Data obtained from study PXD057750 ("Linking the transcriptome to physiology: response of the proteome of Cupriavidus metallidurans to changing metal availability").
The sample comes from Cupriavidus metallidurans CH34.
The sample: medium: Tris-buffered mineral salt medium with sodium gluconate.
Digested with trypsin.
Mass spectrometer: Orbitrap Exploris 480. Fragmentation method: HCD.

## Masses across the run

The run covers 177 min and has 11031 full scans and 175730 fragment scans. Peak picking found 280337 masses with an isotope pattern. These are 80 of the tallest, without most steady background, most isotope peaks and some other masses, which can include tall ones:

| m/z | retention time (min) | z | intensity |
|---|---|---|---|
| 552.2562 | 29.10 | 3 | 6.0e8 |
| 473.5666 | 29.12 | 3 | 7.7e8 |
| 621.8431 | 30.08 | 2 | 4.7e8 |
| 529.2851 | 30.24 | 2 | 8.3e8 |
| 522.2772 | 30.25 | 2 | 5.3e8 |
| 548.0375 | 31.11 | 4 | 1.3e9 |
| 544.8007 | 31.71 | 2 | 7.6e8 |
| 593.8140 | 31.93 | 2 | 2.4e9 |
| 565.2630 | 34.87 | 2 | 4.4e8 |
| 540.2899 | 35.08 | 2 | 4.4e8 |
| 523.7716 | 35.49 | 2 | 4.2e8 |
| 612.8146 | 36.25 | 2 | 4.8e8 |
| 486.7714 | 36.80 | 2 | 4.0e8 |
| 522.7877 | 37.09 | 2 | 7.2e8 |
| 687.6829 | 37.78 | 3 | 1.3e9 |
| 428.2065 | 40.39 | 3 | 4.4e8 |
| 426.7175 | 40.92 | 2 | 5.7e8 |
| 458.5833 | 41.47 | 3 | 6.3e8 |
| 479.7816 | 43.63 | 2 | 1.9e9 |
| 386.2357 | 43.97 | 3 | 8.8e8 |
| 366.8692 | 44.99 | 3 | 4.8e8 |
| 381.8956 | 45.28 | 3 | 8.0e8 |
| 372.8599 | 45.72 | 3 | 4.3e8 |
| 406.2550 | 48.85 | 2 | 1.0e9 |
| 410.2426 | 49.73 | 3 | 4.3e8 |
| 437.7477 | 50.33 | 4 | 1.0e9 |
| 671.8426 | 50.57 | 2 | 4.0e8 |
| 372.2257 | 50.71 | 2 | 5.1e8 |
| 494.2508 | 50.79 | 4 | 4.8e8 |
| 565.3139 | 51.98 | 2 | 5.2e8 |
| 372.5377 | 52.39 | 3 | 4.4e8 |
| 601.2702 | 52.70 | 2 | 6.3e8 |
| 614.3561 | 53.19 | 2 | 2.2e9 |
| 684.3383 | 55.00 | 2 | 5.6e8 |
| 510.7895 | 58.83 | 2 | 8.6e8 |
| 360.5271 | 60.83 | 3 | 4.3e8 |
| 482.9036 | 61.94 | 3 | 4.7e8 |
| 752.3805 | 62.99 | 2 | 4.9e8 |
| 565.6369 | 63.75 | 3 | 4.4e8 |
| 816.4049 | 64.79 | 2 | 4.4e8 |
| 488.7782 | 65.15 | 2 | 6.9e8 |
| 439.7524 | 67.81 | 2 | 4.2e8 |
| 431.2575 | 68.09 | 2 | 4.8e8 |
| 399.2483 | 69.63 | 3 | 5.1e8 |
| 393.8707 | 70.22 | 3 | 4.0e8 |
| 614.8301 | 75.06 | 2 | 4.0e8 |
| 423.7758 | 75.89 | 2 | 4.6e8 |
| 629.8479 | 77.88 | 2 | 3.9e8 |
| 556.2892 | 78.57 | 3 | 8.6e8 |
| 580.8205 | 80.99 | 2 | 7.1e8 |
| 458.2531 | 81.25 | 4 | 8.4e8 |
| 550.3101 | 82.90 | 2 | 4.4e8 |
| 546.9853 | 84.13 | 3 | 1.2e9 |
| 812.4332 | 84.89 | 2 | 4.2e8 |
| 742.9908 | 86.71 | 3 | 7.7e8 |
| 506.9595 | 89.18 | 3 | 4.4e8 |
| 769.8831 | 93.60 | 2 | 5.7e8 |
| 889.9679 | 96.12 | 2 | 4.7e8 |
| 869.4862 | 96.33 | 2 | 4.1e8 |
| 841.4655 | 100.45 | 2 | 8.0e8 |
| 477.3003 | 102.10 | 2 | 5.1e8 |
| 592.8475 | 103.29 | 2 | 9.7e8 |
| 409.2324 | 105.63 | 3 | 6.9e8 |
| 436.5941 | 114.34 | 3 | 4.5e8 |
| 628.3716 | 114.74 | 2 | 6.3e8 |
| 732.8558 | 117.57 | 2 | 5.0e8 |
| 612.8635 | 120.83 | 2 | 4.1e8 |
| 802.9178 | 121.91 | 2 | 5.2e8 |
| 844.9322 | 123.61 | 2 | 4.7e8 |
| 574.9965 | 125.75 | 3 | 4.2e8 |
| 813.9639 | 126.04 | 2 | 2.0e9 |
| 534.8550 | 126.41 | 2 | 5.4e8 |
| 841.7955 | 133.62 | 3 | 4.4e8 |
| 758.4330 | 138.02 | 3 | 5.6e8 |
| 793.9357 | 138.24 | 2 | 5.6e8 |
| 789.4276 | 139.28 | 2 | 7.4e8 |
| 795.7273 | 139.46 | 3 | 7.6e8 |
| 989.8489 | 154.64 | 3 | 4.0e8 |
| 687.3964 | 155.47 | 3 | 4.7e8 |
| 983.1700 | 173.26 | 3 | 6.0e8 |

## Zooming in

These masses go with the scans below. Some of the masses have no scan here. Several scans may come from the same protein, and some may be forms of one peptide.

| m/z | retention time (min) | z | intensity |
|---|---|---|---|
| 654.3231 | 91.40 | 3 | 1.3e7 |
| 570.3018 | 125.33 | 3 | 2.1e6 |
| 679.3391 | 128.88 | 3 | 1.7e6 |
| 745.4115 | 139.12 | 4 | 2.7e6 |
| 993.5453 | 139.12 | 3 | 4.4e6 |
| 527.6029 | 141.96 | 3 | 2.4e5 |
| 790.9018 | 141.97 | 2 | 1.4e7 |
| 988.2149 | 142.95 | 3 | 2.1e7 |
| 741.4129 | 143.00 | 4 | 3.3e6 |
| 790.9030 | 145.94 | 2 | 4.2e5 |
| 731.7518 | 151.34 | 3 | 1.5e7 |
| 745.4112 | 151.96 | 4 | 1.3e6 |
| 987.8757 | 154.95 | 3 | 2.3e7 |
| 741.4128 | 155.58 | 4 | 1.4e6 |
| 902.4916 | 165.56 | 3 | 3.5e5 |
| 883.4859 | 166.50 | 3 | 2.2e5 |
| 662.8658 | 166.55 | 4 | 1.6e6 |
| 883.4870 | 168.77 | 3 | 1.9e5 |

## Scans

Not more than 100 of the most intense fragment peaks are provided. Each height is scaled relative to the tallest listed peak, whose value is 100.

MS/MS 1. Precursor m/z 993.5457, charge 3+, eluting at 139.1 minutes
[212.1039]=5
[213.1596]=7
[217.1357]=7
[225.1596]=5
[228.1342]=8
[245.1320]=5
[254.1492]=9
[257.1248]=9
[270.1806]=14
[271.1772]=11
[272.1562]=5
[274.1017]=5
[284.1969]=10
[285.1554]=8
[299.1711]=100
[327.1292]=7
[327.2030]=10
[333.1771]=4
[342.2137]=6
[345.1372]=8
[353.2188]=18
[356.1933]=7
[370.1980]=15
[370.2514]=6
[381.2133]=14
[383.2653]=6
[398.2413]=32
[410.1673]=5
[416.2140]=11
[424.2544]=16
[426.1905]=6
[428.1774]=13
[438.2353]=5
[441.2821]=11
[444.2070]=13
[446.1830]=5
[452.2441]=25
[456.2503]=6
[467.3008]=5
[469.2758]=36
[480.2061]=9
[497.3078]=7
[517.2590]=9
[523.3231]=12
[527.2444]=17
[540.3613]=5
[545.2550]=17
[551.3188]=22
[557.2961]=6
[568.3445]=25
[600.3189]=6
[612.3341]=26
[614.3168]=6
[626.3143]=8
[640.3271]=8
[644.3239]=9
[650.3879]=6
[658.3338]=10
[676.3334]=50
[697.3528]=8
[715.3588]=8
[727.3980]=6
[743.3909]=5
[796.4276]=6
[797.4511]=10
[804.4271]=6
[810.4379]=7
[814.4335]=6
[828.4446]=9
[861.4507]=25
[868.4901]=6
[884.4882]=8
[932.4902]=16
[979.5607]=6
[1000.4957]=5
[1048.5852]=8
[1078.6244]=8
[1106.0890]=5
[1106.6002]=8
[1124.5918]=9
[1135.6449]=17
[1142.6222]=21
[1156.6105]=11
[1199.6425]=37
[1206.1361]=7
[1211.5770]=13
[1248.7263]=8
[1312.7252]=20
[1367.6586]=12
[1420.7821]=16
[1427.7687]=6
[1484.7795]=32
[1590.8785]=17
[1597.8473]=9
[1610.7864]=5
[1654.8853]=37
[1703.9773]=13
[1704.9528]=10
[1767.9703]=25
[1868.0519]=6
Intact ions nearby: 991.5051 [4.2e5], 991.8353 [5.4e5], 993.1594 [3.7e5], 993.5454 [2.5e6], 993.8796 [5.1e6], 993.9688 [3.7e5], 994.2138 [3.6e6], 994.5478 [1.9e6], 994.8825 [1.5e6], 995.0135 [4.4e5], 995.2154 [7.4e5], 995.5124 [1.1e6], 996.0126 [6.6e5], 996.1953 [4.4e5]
Putative IDs: {"ANLVAVVTN(deam)GTAVLGLGDIGPLAGKPVM(ox)EGK": "very likely"}
From: NADP-dependent fused malic enzyme oxidoreductase phosphotransacetylase (maeB, Q1LQ12)
Ion assignments:
- 299.17: b3
- 676.33: y6
- 1199.64: y12
- 1654.89: y17
- 469.28: b5
- 398.24: b4
- 1484.78: y15
- 612.33: y6-64
- 861.45: y8
- 568.34: b6
- 1767.97: y18
- 452.24: b5-17
- 551.32: b6-17
- 1142.62: y11
- 1312.73: y13
- 1590.88: y17-64
- 1135.64: y12-64
- 1420.78: y15-64
- 932.49: y9
- 270.18: internal VAV
- 381.21: b4-17
- 1703.98: y18-64
- 441.28: a5
- 1156.61: y24^2
- 416.21: y4-64
- 271.18: a3
- 797.45: y8-64
- 327.20: internal NLV
- 284.20: internal LVA
- 480.21: y4
- 1597.85: y16
- 1248.73: y13-64
- 1078.62: y11-64
- 228.13: internal NL
- 1048.59: y22^2
- 345.14: internal N(deam)GTA
- 1106.60: y23^2+i
- 884.49: y18^2
- 213.16: internal LV
- 1206.14: y25^2
- 804.43: y7
- 1427.77: y14
- 600.32: y12^2
- 383.27: internal LVAV
- 650.39: b7-17
- 868.49: y9-64
- 1106.09: y23^2
- 274.10: internal TN(deam)G
- 467.30: internal PLAGK
- 333.18: y3

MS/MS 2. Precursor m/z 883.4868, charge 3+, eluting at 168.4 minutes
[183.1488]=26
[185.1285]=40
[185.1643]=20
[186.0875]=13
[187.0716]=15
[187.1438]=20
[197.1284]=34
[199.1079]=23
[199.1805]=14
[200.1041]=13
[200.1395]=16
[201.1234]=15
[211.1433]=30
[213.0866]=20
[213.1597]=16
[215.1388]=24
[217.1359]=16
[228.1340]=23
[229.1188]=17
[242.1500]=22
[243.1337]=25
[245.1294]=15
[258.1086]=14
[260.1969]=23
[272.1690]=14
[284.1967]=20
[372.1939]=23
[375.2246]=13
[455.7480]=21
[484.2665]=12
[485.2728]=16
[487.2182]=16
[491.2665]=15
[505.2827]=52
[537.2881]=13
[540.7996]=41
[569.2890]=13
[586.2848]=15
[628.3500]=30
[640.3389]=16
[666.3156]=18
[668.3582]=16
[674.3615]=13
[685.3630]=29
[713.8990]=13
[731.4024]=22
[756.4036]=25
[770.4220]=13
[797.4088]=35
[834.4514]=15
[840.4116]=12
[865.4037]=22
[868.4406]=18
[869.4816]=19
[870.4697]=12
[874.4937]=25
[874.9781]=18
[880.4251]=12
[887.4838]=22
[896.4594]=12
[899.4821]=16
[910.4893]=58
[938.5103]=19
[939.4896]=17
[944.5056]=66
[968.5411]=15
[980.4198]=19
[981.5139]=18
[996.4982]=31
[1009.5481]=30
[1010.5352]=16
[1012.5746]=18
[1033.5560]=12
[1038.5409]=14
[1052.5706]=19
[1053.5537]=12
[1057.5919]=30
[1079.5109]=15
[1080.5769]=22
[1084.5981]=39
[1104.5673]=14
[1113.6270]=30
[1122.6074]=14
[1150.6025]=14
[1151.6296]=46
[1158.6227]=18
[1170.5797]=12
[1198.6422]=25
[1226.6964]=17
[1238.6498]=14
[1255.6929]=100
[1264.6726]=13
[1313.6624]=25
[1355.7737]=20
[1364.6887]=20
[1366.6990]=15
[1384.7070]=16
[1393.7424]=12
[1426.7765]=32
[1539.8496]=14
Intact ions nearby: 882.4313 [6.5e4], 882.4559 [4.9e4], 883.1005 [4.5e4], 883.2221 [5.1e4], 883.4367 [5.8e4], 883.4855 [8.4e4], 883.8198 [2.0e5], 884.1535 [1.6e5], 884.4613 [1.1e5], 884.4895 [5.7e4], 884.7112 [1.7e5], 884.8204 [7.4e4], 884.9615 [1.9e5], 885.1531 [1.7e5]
Putative IDs: {"DPDKIVEIVAALEPTLGGVNLEDIK": "near certain"}
From: NADP-dependent fused malic enzyme oxidoreductase phosphotransacetylase (maeB, Q1LQ12)
Ion assignments:
- 1255.69: y12
- 944.51: y9
- 910.49: b8
- 505.28: b9^2
- 1151.63: b11
- 540.80: b10^2
- 797.41: b7
- 628.35: y12^2
- 1057.59: y10
- 1009.55: b9
- 228.13: internal LGG
- 260.20: y2
- 1080.58: b10
- 242.15: internal VAA
- 887.48: y8
- 731.40: y6
- 455.75: b8^2
- 213.09: b2
- 284.20: internal IVA
- 869.48: y8-18
- 1158.62: y11
- 668.36: b6
- 1238.65: y12-17
- 569.29: b5
- 375.22: y3
- 1393.74: b13
- 870.47: y8-17

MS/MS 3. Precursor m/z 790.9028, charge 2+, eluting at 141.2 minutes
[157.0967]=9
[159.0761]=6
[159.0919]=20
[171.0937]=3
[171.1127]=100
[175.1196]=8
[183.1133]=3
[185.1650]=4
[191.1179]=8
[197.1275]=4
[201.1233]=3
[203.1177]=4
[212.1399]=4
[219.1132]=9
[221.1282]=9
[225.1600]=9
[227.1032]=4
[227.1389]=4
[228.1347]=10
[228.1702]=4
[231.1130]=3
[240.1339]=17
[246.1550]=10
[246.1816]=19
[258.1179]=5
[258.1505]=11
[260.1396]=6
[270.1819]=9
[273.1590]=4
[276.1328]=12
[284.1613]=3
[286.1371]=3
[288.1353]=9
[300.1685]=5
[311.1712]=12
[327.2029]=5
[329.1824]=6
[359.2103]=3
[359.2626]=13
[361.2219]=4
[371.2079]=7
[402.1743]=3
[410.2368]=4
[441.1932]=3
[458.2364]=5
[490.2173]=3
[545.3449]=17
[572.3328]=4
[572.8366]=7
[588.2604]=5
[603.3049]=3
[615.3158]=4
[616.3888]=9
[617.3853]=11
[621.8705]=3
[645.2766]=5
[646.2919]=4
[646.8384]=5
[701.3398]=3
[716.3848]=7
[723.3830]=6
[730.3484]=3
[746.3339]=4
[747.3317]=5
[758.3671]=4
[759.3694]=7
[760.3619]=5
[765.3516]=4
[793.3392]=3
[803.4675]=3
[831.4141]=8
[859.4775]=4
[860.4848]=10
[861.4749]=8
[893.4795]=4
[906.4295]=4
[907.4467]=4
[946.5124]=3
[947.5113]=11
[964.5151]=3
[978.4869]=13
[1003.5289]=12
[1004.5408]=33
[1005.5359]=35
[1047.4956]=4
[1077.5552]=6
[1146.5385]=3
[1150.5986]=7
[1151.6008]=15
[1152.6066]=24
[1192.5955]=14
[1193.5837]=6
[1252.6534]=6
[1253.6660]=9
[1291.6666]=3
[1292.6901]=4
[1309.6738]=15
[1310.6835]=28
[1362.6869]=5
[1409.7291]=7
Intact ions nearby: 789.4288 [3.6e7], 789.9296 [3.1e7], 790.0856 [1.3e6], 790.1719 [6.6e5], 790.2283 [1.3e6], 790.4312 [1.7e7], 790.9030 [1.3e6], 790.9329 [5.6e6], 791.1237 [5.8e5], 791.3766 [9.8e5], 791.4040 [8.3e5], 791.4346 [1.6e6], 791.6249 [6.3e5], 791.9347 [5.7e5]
Putative IDs: {"FAGIDVFDIELDAR": "very likely"}
From: NADP-dependent fused malic enzyme oxidoreductase phosphotransacetylase (maeB, Q1LQ12)
Ion assignments:
- 1192.60: y10
- 978.49: b9
- 276.13: b3
- 246.16: y2
- 219.11: b2
- 831.41: y7
- 175.12: y1
- 191.12: a2
- 716.38: y6
- 371.21: b4-18
- 1077.56: y9
- 1362.69: y12
- 603.30: b6
Likely interfering peptide: VAVGTFGSGWAWLVK (2+, m/z 789.43): b2 171.11, y2 246.18, b3 270.18, b4 327.20, y3 359.26, y4 545.34, y7 859.48, y8 946.51, y9 1003.53, y10 1150.60

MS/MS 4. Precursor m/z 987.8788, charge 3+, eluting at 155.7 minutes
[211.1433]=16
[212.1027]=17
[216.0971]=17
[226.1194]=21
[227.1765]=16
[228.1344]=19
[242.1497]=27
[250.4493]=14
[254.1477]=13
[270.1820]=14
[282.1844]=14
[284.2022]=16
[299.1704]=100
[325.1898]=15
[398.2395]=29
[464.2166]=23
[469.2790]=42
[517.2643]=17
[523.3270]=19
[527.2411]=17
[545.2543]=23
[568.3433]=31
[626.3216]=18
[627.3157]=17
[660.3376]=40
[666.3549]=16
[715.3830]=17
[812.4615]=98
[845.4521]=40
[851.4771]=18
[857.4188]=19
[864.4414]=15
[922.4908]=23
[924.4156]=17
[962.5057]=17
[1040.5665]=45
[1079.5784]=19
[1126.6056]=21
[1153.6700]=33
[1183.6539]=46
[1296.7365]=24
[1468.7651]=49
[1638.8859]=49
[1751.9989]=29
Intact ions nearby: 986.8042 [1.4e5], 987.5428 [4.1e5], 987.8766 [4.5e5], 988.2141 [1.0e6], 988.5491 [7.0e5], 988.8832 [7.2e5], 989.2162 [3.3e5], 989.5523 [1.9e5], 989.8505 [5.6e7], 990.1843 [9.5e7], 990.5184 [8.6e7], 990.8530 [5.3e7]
Against scan 1, the neutral mass is about 17.00 Da lighter. The peaks in common include that scan's b3, b4, b5 and b6.
Putative IDs: {"ANLVAVVTNGTAVLGLGDIGPLAGKPVMEGK": "very likely"}
From: NADP-dependent fused malic enzyme oxidoreductase phosphotransacetylase (maeB, Q1LQ12)
Ion assignments:
- 299.17: b3
- 1468.77: y15
- 1638.89: y17
- 1183.65: y12
- 1040.57: b11
- 469.28: b5
- 845.45: y8
- 660.34: y6
- 568.34: b6
- 398.24: b4
- 242.15: internal LAG
- 1296.74: y13
- 922.49: b10-17
- 464.22: y4
- 228.13: internal NL
- 216.10: internal TN
- 211.14: internal PL
- 270.18: internal VAV

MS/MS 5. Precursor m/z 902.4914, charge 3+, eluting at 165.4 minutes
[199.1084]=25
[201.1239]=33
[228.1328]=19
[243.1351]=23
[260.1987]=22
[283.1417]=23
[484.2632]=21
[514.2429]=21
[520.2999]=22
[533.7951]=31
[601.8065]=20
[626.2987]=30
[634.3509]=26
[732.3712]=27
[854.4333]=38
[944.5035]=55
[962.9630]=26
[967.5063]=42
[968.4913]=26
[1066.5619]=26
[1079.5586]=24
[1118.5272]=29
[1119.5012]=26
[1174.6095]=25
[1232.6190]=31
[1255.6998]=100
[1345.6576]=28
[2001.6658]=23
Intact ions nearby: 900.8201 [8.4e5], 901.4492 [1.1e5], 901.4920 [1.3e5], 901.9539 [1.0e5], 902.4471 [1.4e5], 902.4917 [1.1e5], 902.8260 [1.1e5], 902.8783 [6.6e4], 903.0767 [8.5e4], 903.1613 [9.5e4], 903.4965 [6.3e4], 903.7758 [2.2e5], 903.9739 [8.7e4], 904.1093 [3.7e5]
Putative IDs: {"DPDK(cam)IVEIVAALEPTLGGVNLEDIK": "long shot", "(cam)-DPDKIVEIVAALEPTLGGVNLEDIK": "long shot"}
Localization is not certain.
From: NADP-dependent fused malic enzyme oxidoreductase phosphotransacetylase (maeB, Q1LQ12), if the peptide is right
Ion assignments (first sequence):
- 1255.70: y12
- 944.50: y9
- 967.51: b8
- 854.43: b7
- 533.80: b9^2
- 1066.56: b9
- 199.11: internal PT
- 243.14: internal EI
- 260.20: y2
- 520.30: y10-18^2
- 484.26: b8^2

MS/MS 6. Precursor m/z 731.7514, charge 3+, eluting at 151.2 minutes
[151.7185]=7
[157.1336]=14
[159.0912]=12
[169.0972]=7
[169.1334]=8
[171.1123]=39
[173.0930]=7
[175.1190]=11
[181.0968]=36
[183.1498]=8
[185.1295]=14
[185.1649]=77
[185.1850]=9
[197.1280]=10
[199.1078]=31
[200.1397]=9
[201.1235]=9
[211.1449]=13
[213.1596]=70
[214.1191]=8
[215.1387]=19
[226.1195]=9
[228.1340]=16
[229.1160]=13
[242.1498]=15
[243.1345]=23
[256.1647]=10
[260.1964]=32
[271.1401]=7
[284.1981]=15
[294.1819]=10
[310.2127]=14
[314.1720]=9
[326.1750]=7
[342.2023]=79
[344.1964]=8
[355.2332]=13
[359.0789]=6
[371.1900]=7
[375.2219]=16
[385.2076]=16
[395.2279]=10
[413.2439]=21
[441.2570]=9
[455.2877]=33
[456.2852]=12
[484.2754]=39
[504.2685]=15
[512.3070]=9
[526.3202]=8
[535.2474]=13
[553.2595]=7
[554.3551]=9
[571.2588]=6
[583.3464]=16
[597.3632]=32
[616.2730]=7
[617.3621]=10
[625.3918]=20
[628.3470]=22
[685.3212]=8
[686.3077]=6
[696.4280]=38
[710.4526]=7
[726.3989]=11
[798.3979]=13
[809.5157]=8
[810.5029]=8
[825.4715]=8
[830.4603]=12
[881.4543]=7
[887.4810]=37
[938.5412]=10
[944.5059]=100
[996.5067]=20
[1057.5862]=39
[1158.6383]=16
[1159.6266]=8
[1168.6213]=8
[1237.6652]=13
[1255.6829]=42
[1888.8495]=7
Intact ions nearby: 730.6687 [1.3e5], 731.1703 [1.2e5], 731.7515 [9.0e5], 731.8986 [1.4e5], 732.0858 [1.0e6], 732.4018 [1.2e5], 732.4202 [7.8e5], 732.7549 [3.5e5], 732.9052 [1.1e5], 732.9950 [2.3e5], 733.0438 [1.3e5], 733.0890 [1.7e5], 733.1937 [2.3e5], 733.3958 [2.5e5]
Against scan 2, the neutral mass is about 455.21 Da lighter. Recurring here: that scan's y2, y3, y8, y9, y10, y11, y12 and y12^2. Shifted by that mass: scan 2's b7 to 342.20 (b3 here), b8 to 455.29 (b4 here), b9 to 554.36 (b5 here), b11 to 696.43 (b7 here).
Putative IDs: {"IVEIVAALEPTLGGVNLEDIK": "near certain"}
From: NADP-dependent fused malic enzyme oxidoreductase phosphotransacetylase (maeB, Q1LQ12)
Ion assignments:
- 944.51: y9
- 342.20: b3
- 185.16: a2
- 213.16: b2
- 1255.68: y12
- 1057.59: y10
- 171.11: internal VA
- 696.43: b7
- 887.48: y8
- 181.10: internal PT-18
- 455.29: b4
- 260.20: y2
- 199.11: internal PT
- 243.13: internal EI
- 628.35: y12^2
- 625.39: b6
- 215.14: internal TL
- 1158.64: y11
- 385.21: internal AALE
- 375.22: y3
- 228.13: internal NL
- 242.15: internal VAA
- 504.27: y4
- 284.20: internal IVA
- 157.13: internal AL-28
- 185.13: internal AL
- 1237.67: y12-18
- 229.12: internal VE
- 355.23: internal IVAA
- 830.46: y7
- 197.13: internal TL-18
- 256.16: internal AAL
- 201.12: internal VE-28
- 314.17: internal ALE
- 554.36: b5
- 200.14: internal NL-28
- 809.52: b8
- 214.12: internal VN
- 271.14: internal GVN

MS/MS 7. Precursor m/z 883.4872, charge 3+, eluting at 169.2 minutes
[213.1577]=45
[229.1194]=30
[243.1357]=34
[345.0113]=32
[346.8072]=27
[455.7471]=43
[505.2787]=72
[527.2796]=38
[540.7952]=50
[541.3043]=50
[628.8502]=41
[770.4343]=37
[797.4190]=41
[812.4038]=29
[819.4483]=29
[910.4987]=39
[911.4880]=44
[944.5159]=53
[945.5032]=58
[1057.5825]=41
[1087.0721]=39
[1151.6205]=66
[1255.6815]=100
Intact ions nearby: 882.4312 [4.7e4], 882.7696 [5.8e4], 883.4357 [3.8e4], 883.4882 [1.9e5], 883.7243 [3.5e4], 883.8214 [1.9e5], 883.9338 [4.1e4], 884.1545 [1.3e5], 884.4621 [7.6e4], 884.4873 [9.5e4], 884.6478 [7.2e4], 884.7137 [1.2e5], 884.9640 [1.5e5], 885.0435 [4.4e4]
Same precursor as scan 2. The peaks in common include that scan's b8, b8^2, b9^2, b10^2, b11, y9, y10 and y12.
Putative IDs: {"DPDKIVEIVAALEPTLGGVNLEDIK": "very likely"}
From: NADP-dependent fused malic enzyme oxidoreductase phosphotransacetylase (maeB, Q1LQ12)
Ion assignments:
- 1255.68: y12
- 505.28: b9^2
- 1151.62: b11
- 944.52: y9
- 540.80: b10^2
- 213.16: internal IV
- 455.75: b8^2
- 1057.58: y10
- 910.50: b8

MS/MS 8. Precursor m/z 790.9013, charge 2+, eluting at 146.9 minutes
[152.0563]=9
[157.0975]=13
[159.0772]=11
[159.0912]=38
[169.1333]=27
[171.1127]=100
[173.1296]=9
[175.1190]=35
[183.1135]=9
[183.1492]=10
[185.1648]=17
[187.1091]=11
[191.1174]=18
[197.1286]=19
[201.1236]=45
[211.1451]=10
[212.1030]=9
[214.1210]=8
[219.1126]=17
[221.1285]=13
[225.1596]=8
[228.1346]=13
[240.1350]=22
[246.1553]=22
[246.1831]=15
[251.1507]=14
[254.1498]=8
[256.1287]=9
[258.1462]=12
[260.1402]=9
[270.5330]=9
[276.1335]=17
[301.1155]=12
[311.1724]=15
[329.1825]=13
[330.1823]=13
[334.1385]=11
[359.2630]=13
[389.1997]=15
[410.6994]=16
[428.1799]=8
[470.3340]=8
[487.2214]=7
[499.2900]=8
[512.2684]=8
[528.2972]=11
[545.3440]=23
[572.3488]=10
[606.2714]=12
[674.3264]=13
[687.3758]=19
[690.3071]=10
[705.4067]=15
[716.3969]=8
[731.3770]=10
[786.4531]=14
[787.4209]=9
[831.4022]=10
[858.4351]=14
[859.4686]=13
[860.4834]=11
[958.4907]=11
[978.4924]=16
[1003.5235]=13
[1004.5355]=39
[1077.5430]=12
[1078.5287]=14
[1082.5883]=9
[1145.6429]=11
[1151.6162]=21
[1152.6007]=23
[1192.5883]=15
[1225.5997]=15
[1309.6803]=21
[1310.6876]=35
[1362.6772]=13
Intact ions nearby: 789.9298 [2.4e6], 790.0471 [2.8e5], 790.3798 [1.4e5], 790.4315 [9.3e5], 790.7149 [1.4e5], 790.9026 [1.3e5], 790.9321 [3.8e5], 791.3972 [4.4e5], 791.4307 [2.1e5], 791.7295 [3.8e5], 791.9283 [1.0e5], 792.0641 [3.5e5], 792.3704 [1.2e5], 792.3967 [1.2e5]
The same precursor as scan 3, but 6 min later. Shared peaks include scan 3's b3, b9, y1, y2, y6, y9, y10 and y12.
Putative IDs: {"FAGIDVFDIELDAR": "very likely"}
From: NADP-dependent fused malic enzyme oxidoreductase phosphotransacetylase (maeB, Q1LQ12)
Ion assignments:
- 175.12: y1
- 246.16: y2
- 191.12: a2
- 276.13: b3
- 219.11: b2
- 978.49: b9
- 1192.59: y10
- 1362.68: y12
- 1077.54: y9
- 716.40: y6

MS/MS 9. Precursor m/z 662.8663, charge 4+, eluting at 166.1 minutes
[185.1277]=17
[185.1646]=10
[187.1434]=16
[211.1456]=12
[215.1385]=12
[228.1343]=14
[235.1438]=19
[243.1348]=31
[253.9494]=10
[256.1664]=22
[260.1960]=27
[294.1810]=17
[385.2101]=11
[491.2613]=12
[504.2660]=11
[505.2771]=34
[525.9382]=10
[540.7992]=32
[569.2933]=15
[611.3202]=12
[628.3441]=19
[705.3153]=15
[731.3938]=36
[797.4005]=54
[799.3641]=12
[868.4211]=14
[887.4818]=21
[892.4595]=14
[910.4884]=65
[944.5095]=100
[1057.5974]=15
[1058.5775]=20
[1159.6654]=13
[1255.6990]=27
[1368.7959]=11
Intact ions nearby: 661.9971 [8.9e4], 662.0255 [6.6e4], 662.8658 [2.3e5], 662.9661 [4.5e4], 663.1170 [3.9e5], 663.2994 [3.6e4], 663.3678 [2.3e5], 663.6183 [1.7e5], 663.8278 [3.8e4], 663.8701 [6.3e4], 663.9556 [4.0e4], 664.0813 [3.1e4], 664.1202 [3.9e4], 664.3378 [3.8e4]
The same neutral mass as scan 2, in a different charge state, but 2 min earlier. Recurring here: scan 2's b10^2, y2, y6, y8, y9, y10, y12 and y12^2.
Putative IDs: {"DPDKIVEIVAALEPTLGGVNLEDIK": "near certain"}
From: NADP-dependent fused malic enzyme oxidoreductase phosphotransacetylase (maeB, Q1LQ12)
Ion assignments:
- 944.51: y9
- 910.49: b8
- 797.40: b7
- 731.39: y6
- 505.28: b9^2
- 540.80: b10^2
- 243.13: internal EI
- 260.20: y2
- 1255.70: y12
- 256.17: internal AAL
- 887.48: y8
- 628.34: y12^2
- 185.13: internal AL
- 187.14: internal TL-28
- 1057.60: y10
- 569.29: b5
- 228.13: internal NL
- 215.14: internal TL
- 385.21: internal AALE
- 504.27: y4

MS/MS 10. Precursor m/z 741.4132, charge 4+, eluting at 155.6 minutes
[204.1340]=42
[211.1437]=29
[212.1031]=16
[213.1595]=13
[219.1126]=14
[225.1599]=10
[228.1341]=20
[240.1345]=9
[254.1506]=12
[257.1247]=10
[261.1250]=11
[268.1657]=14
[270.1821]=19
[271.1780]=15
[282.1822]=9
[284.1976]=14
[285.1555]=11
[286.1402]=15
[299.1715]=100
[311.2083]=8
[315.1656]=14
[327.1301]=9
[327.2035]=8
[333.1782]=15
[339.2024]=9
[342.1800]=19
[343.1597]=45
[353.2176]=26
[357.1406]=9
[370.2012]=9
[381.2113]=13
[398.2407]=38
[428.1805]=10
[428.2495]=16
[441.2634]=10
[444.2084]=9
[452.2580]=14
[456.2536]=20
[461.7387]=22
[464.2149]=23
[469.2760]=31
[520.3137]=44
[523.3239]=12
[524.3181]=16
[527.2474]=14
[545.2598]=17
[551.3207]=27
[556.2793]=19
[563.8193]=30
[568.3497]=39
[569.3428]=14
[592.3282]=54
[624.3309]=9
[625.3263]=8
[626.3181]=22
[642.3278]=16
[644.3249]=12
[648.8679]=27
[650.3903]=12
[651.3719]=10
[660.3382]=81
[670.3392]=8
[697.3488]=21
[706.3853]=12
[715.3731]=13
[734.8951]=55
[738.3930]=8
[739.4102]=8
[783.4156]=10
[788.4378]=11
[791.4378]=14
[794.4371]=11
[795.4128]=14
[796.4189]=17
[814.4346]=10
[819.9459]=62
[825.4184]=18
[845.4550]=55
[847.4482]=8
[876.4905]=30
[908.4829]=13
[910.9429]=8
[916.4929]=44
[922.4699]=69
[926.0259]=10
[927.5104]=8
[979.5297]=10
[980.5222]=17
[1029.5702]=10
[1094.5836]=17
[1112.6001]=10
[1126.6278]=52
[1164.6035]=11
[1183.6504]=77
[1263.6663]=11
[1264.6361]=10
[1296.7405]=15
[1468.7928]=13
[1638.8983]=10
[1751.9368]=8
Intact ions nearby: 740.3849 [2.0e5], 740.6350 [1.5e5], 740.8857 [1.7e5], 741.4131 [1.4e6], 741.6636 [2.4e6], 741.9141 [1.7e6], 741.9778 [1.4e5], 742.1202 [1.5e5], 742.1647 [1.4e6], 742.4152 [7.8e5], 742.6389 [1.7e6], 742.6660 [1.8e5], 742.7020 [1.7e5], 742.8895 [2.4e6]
Compared with scan 4, this peptide measures about 1.01 Da heavier. Recurring here: scan 4's b6, y4, y6, y8, y12, y13, y15 and y17.
Putative IDs: {"ANLVAVVTN(deam)GTAVLGLGDIGPLAGKPVMEGK": "very likely"}
From: NADP-dependent fused malic enzyme oxidoreductase phosphotransacetylase (maeB, Q1LQ12)
Ion assignments:
- 299.17: b3
- 660.34: y6
- 1183.65: y12
- 819.95: y17^2
- 734.90: y15^2
- 845.46: y8
- 592.33: y12^2
- 1126.63: y11
- 343.16: internal GLGD
- 916.49: y9
- 204.13: y2
- 568.35: b6
- 398.24: b4
- 469.28: b5
- 876.49: y18^2
- 563.82: y11^2
- 211.14: internal PL
- 648.87: y13^2
- 551.32: b6-17
- 464.21: y4
- 228.13: internal NL
- 270.18: internal VAV
- 1094.58: b12-18
- 642.33: y6-18
- 1296.74: y13
- 286.14: internal LGD
- 333.18: y3
- 271.18: a3
- 268.17: internal IGP
- 315.17: y3-18
- 791.44: y16^2
- 284.20: internal LVA
- 1468.79: y15
- 381.21: b4-17
- 213.16: internal LV
- 706.39: y14^2
- 650.39: b7-17
- 788.44: y7
- 1112.60: b12
- 1638.90: y17
- 926.03: y19^2
- 1029.57: y10
- 339.20: internal GPLA
- 282.18: internal PLA
- 327.20: internal NLV

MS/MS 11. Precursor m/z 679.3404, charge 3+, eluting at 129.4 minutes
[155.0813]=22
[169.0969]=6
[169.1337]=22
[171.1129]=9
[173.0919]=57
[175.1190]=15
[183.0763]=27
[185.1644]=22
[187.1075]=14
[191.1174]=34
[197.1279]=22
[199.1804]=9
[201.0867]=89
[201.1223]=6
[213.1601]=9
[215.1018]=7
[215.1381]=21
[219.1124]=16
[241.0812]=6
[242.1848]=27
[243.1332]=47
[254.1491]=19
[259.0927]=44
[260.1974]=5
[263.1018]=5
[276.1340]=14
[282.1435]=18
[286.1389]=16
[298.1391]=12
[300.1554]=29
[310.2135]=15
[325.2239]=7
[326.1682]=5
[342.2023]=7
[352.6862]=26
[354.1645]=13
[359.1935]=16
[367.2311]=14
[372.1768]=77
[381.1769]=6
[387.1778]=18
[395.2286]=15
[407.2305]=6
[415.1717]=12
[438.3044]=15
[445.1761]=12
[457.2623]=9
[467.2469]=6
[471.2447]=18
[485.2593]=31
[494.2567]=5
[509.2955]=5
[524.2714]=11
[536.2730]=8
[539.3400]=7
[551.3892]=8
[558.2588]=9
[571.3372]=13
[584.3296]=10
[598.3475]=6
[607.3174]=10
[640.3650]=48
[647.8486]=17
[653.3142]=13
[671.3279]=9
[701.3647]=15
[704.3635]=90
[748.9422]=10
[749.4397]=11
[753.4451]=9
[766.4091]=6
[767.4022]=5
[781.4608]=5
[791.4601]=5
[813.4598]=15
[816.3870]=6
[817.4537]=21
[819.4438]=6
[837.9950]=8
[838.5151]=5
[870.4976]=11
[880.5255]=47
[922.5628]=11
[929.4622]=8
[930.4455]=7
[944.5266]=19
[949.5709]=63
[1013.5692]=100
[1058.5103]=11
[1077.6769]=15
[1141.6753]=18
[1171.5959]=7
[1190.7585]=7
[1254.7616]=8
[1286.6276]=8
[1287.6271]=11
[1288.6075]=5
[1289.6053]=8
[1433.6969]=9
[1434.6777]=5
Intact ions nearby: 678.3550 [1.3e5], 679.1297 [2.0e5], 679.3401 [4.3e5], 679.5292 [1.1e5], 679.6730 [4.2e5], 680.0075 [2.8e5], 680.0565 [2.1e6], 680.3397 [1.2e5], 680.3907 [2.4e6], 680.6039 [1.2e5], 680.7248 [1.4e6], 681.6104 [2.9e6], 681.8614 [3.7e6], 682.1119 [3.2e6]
Against scan 3, this peptide measures about 455.21 Da heavier. Recurring here: that scan's b2 and b3. Shifted by that mass: that scan's y2 to 701.36 (y6 here), y6 to 1171.60 (y10 here), y7 to 1286.63 (y11 here).
Putative IDs: {"FAGIDVFDIELDARDPDK": "very likely"}
From: NADP-dependent fused malic enzyme oxidoreductase phosphotransacetylase (maeB, Q1LQ12)
Ion assignments:
- 191.12: a2
- 359.19: y3
- 219.11: b2
- 701.36: y6
- 276.13: b3
- 1058.51: y9
- 1287.63: y11+i
- 1433.70: y12
- 1286.63: y11
- 929.46: y8
- 1171.60: y10
- 816.39: y7
Likely interfering peptide: EAVIEEIIKPVLPAEM(ox)LK (3+, m/z 680.06): b2 201.09, y2 260.20, b3 300.16, y3 407.23, y4 536.27, y5 607.32, b6 671.33, y6 704.36, y7 817.45, y9 1013.57

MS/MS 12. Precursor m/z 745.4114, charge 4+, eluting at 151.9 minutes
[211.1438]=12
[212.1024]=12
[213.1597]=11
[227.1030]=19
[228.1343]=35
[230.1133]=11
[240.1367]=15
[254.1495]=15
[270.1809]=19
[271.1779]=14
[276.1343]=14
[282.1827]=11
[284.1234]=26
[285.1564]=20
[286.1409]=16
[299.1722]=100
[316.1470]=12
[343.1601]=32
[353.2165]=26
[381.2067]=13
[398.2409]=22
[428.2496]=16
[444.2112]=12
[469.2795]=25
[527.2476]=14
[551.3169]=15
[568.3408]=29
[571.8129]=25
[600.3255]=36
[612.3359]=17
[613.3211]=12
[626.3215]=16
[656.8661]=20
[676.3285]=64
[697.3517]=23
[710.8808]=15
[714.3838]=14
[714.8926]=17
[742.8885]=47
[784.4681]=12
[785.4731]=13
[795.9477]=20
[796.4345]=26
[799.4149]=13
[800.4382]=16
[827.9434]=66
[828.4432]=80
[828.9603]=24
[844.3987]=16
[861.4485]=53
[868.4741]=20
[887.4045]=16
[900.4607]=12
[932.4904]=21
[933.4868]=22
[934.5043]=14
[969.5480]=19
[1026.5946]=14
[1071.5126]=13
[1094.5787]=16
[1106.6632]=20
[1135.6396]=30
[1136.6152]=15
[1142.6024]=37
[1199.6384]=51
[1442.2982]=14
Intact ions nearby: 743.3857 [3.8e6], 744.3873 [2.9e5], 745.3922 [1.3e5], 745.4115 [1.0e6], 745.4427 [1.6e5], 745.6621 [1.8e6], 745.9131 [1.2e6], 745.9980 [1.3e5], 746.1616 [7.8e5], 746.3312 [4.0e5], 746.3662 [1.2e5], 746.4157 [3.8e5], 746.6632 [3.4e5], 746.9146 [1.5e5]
The same neutral mass as scan 1, at another charge, but 13 min later. The peaks in common include that scan's b5, b6, y6, y8, y9, y11, y12 and y12^2.
Putative IDs: {"ANLVAVVTN(deam)GTAVLGLGDIGPLAGKPVM(ox)EGK": "very likely"}
From: NADP-dependent fused malic enzyme oxidoreductase phosphotransacetylase (maeB, Q1LQ12)
Ion assignments:
- 299.17: b3
- 828.44: y17^2+i
- 827.94: y17^2
- 676.33: y6
- 861.45: y8
- 1199.64: y12
- 742.89: y15^2
- 1142.60: y11
- 600.33: y12^2
- 228.13: internal NL
- 343.16: internal GLGD
- 1135.64: y12-64
- 568.34: b6
- 571.81: y11^2
- 469.28: b5
- 933.49: y9+i
- 398.24: b4
- 932.49: y9
- 795.95: y17-64^2
- 656.87: y13^2
- 969.55: y20^2
- 270.18: internal VAV
- 612.34: y6-64
- 286.14: internal LGD
- 1094.58: b12-18
- 551.32: b6-17
- 271.18: a3
- 714.38: y14^2
- 381.21: b4-17
- 211.14: internal PL
- 316.15: y3-17
- 212.10: internal GTA-18
- 213.16: internal LV
- 282.18: internal PLA
- 230.11: internal GTA

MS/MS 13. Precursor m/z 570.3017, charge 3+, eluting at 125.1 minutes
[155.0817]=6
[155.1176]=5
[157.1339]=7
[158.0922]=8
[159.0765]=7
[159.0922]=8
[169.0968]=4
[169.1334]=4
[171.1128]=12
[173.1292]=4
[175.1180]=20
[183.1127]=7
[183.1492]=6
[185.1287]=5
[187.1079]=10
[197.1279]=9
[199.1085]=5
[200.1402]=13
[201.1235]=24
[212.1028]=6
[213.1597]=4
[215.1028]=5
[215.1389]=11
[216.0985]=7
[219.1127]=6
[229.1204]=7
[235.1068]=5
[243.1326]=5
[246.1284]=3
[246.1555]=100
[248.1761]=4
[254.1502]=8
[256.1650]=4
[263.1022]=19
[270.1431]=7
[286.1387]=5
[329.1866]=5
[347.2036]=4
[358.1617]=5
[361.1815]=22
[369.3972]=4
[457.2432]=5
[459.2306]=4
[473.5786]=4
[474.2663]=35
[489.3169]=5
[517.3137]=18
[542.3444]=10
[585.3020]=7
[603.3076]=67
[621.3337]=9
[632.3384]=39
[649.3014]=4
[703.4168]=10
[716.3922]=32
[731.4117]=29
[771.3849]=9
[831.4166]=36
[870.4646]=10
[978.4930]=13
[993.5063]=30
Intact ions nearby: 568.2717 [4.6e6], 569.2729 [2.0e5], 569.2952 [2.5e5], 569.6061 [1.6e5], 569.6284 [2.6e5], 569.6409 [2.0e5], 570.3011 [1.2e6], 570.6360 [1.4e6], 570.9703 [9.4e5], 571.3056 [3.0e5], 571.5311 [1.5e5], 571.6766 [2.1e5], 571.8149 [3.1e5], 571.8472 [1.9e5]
Relative to scan 3, the neutral mass is about 128.09 Da heavier. Shared peaks include that scan's y1, y2, y6 and y7. Moved by the same mass: scan 3's b2 to 347.20 (b3 here), b6 to 731.41 (b7 here).
Putative IDs: {"KFAGIDVFDIELDAR": "near certain"}
From: NADP-dependent fused malic enzyme oxidoreductase phosphotransacetylase (maeB, Q1LQ12)
Ion assignments:
- 246.16: y2
- 603.31: y5
- 632.34: b6
- 831.42: y7
- 474.27: y4
- 716.39: y6
- 993.51: b9
- 731.41: b7
- 361.18: y3
- 175.12: y1
- 263.10: internal FD
- 517.31: b5
- 978.49: y8
- 171.11: internal GI
- 215.14: internal IE-28
- 703.42: a7
- 187.11: internal DV-28
- 158.09: y1-17
- 585.30: y5-18
- 229.12: y4-17^2
- 219.11: internal FA
- 286.14: internal GID
- 235.11: internal FD-28
- 358.16: internal DIE
- 457.24: y4-17
- 489.32: a5
- 243.13: internal IE
- 215.10: internal DV
- 248.18: a2
- 347.20: b3

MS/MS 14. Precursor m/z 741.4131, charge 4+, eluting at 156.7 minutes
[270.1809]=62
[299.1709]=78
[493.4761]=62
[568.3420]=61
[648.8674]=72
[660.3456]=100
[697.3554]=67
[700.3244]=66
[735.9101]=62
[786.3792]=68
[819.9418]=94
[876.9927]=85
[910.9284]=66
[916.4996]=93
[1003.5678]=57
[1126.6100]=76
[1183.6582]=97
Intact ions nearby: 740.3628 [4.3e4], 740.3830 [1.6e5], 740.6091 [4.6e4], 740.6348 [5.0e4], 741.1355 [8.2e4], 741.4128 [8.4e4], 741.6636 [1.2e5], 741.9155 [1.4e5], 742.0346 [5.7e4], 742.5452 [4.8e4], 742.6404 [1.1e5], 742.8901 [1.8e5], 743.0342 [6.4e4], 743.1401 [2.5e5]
The same precursor as scan 10. Shared peaks include that scan's b3, b6, y6, y9, y11, y12, y13^2 and y17^2.
Putative IDs: {"ANLVAVVTN(deam)GTAVLGLGDIGPLAGKPVMEGK": "very likely"}
From: NADP-dependent fused malic enzyme oxidoreductase phosphotransacetylase (maeB, Q1LQ12)
Ion assignments:
- 660.35: y6
- 1183.66: y12
- 819.94: y17^2
- 916.50: y9
- 299.17: b3
- 1126.61: y11
- 648.87: y13^2
- 270.18: internal VAV
- 568.34: b6
- 1003.57: y21-17^2

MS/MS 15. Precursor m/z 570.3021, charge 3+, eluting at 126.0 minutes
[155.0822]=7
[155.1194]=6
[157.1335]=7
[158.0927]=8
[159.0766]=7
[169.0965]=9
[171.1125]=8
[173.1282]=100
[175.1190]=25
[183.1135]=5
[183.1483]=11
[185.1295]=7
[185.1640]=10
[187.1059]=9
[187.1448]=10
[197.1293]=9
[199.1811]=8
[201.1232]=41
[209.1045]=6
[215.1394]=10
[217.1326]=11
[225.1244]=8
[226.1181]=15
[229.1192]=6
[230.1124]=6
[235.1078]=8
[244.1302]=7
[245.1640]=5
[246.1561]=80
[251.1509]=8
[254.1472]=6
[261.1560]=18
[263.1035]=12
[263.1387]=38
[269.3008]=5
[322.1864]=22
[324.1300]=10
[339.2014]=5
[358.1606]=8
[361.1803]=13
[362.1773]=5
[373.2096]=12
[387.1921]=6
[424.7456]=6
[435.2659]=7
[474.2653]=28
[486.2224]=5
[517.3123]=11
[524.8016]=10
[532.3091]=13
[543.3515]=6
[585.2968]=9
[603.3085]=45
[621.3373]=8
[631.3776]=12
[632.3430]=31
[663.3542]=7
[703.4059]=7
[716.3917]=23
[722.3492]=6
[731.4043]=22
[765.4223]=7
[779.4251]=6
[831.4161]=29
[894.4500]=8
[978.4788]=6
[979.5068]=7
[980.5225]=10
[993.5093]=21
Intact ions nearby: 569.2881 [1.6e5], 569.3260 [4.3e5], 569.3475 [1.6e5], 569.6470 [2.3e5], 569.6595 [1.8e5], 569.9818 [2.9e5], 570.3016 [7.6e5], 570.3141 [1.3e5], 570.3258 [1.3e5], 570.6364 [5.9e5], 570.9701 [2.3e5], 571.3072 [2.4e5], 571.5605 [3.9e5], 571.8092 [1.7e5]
Same precursor as scan 13. Shared peaks include that scan's y1, y2, y3, y4, y5, y6, y7 and y8.
Putative IDs: {"KFAGIDVFDIELDAR": "near certain"}
From: NADP-dependent fused malic enzyme oxidoreductase phosphotransacetylase (maeB, Q1LQ12)
Ion assignments:
- 246.16: y2
- 603.31: y5
- 632.34: b6
- 831.42: y7
- 474.27: y4
- 175.12: y1
- 716.39: y6
- 731.40: b7
- 993.51: b9
- 361.18: y3
- 517.31: b5
- 585.30: y5-18
- 358.16: internal DIE
- 158.09: y1-17
- 978.48: y8

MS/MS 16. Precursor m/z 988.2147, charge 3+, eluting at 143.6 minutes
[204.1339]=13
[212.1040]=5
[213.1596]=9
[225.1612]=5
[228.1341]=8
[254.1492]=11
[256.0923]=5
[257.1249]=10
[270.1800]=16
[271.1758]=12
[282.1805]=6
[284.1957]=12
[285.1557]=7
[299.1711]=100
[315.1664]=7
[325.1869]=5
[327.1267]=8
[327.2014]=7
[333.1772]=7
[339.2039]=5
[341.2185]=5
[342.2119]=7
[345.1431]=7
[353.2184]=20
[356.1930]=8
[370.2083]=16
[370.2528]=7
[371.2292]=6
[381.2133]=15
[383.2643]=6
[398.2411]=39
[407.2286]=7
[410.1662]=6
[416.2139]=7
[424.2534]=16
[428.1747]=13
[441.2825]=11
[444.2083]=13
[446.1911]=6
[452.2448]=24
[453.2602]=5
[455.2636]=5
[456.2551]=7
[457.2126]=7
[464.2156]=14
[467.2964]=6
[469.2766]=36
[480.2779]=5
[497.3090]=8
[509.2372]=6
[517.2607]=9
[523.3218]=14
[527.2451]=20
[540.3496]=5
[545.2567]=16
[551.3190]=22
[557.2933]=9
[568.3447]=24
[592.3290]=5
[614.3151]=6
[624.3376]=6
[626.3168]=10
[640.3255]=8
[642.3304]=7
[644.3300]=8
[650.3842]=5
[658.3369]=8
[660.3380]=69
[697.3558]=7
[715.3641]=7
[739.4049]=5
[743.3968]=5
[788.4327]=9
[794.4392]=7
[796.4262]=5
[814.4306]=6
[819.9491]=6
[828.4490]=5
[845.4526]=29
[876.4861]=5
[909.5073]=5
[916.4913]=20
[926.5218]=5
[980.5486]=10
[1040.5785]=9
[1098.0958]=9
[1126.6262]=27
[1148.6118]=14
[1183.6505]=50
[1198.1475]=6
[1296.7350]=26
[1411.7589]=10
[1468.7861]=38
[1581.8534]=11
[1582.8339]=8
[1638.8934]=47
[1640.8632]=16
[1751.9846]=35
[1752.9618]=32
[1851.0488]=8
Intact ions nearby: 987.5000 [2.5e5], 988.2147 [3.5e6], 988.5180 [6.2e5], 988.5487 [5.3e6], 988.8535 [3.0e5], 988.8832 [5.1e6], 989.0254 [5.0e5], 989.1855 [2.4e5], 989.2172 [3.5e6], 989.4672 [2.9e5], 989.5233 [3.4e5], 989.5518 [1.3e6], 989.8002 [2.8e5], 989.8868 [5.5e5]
The same neutral mass as scan 14, in a different charge state, but 13 min earlier. The peaks in common include scan 14's b3, b6, y6, y9, y11, y12 and y17^2.
Putative IDs: {"ANLVAVVTN(deam)GTAVLGLGDIGPLAGKPVMEGK": "very likely"}
From: NADP-dependent fused malic enzyme oxidoreductase phosphotransacetylase (maeB, Q1LQ12)
Ion assignments:
- 299.17: b3
- 660.34: y6
- 1183.65: y12
- 1638.89: y17
- 398.24: b4
- 1468.79: y15
- 469.28: b5
- 1751.98: y18
- 845.45: y8
- 1126.63: y11
- 1296.74: y13
- 452.24: b5-17
- 568.34: b6
- 551.32: b6-17
- 916.49: y9
- 270.18: internal VAV
- 381.21: b4-17
- 464.22: y4
- 1148.61: y24^2
- 204.13: y2
- 271.18: a3
- 284.20: internal LVA
- 441.28: a5
- 1581.85: y16
- 1411.76: y14
- 1098.10: y23^2
- 1040.58: y22^2
- 788.43: y7
- 213.16: internal LV
- 228.13: internal NL
- 1851.05: y19
- 345.14: internal N(deam)GTA
- 315.17: y3-18
- 333.18: y3
- 327.20: internal NLV
- 457.21: internal PVME
- 642.33: y6-18
- 383.26: internal LVAV
- 467.30: internal PLAGK
- 1198.15: y25^2
- 819.95: y17^2
- 371.23: internal AVVT
- 282.18: internal PLA
- 876.49: y18^2
- 339.20: internal GPLA
- 341.22: internal AVLG
- 650.38: b7-17
- 540.35: a6
- 592.33: y12^2
- 926.52: y29^3

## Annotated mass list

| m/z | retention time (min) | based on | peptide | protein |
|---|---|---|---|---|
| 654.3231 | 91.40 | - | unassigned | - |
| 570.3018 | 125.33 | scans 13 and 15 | KFAGIDVFDIELDAR | maeB |
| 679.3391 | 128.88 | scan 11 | FAGIDVFDIELDARDPDK | maeB |
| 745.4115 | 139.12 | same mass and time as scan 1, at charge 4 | ANLVAVVTN(deam)GTAVLGLGDIGPLAGKPVM(ox)EGK | maeB |
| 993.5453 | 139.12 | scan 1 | ANLVAVVTN(deam)GTAVLGLGDIGPLAGKPVM(ox)EGK | maeB |
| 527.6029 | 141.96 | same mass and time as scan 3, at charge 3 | FAGIDVFDIELDAR | maeB |
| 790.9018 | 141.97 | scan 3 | FAGIDVFDIELDAR | maeB |
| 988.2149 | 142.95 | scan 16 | ANLVAVVTN(deam)GTAVLGLGDIGPLAGKPVMEGK | maeB |
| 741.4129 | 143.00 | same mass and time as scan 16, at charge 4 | ANLVAVVTN(deam)GTAVLGLGDIGPLAGKPVMEGK | maeB |
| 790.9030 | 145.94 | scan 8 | FAGIDVFDIELDAR | maeB |
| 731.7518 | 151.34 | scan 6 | IVEIVAALEPTLGGVNLEDIK | maeB |
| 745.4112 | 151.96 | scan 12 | ANLVAVVTN(deam)GTAVLGLGDIGPLAGKPVM(ox)EGK | maeB |
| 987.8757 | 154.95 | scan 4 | ANLVAVVTNGTAVLGLGDIGPLAGKPVMEGK | maeB |
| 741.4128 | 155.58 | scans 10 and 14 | ANLVAVVTN(deam)GTAVLGLGDIGPLAGKPVMEGK | maeB |
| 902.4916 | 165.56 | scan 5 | DPDK(cam)IVEIVAALEPTLGGVNLEDIK (only a guess) | maeB, if the peptide is right |
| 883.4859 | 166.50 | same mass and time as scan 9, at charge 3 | DPDKIVEIVAALEPTLGGVNLEDIK | maeB |
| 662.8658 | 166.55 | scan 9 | DPDKIVEIVAALEPTLGGVNLEDIK | maeB |
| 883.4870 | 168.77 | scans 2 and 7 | DPDKIVEIVAALEPTLGGVNLEDIK | maeB |

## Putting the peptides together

- Scans 1, 2, 3, 4, 6, 7, 8, 9, 10, 11, 12, 13, 14, 15 and 16: 6 peptides of NADP-dependent fused malic enzyme oxidoreductase phosphotransacetylase (maeB, Q1LQ12). These scans cover residues 80-110 and 116-155 of its 773 residues. Scan 5 may belong here too.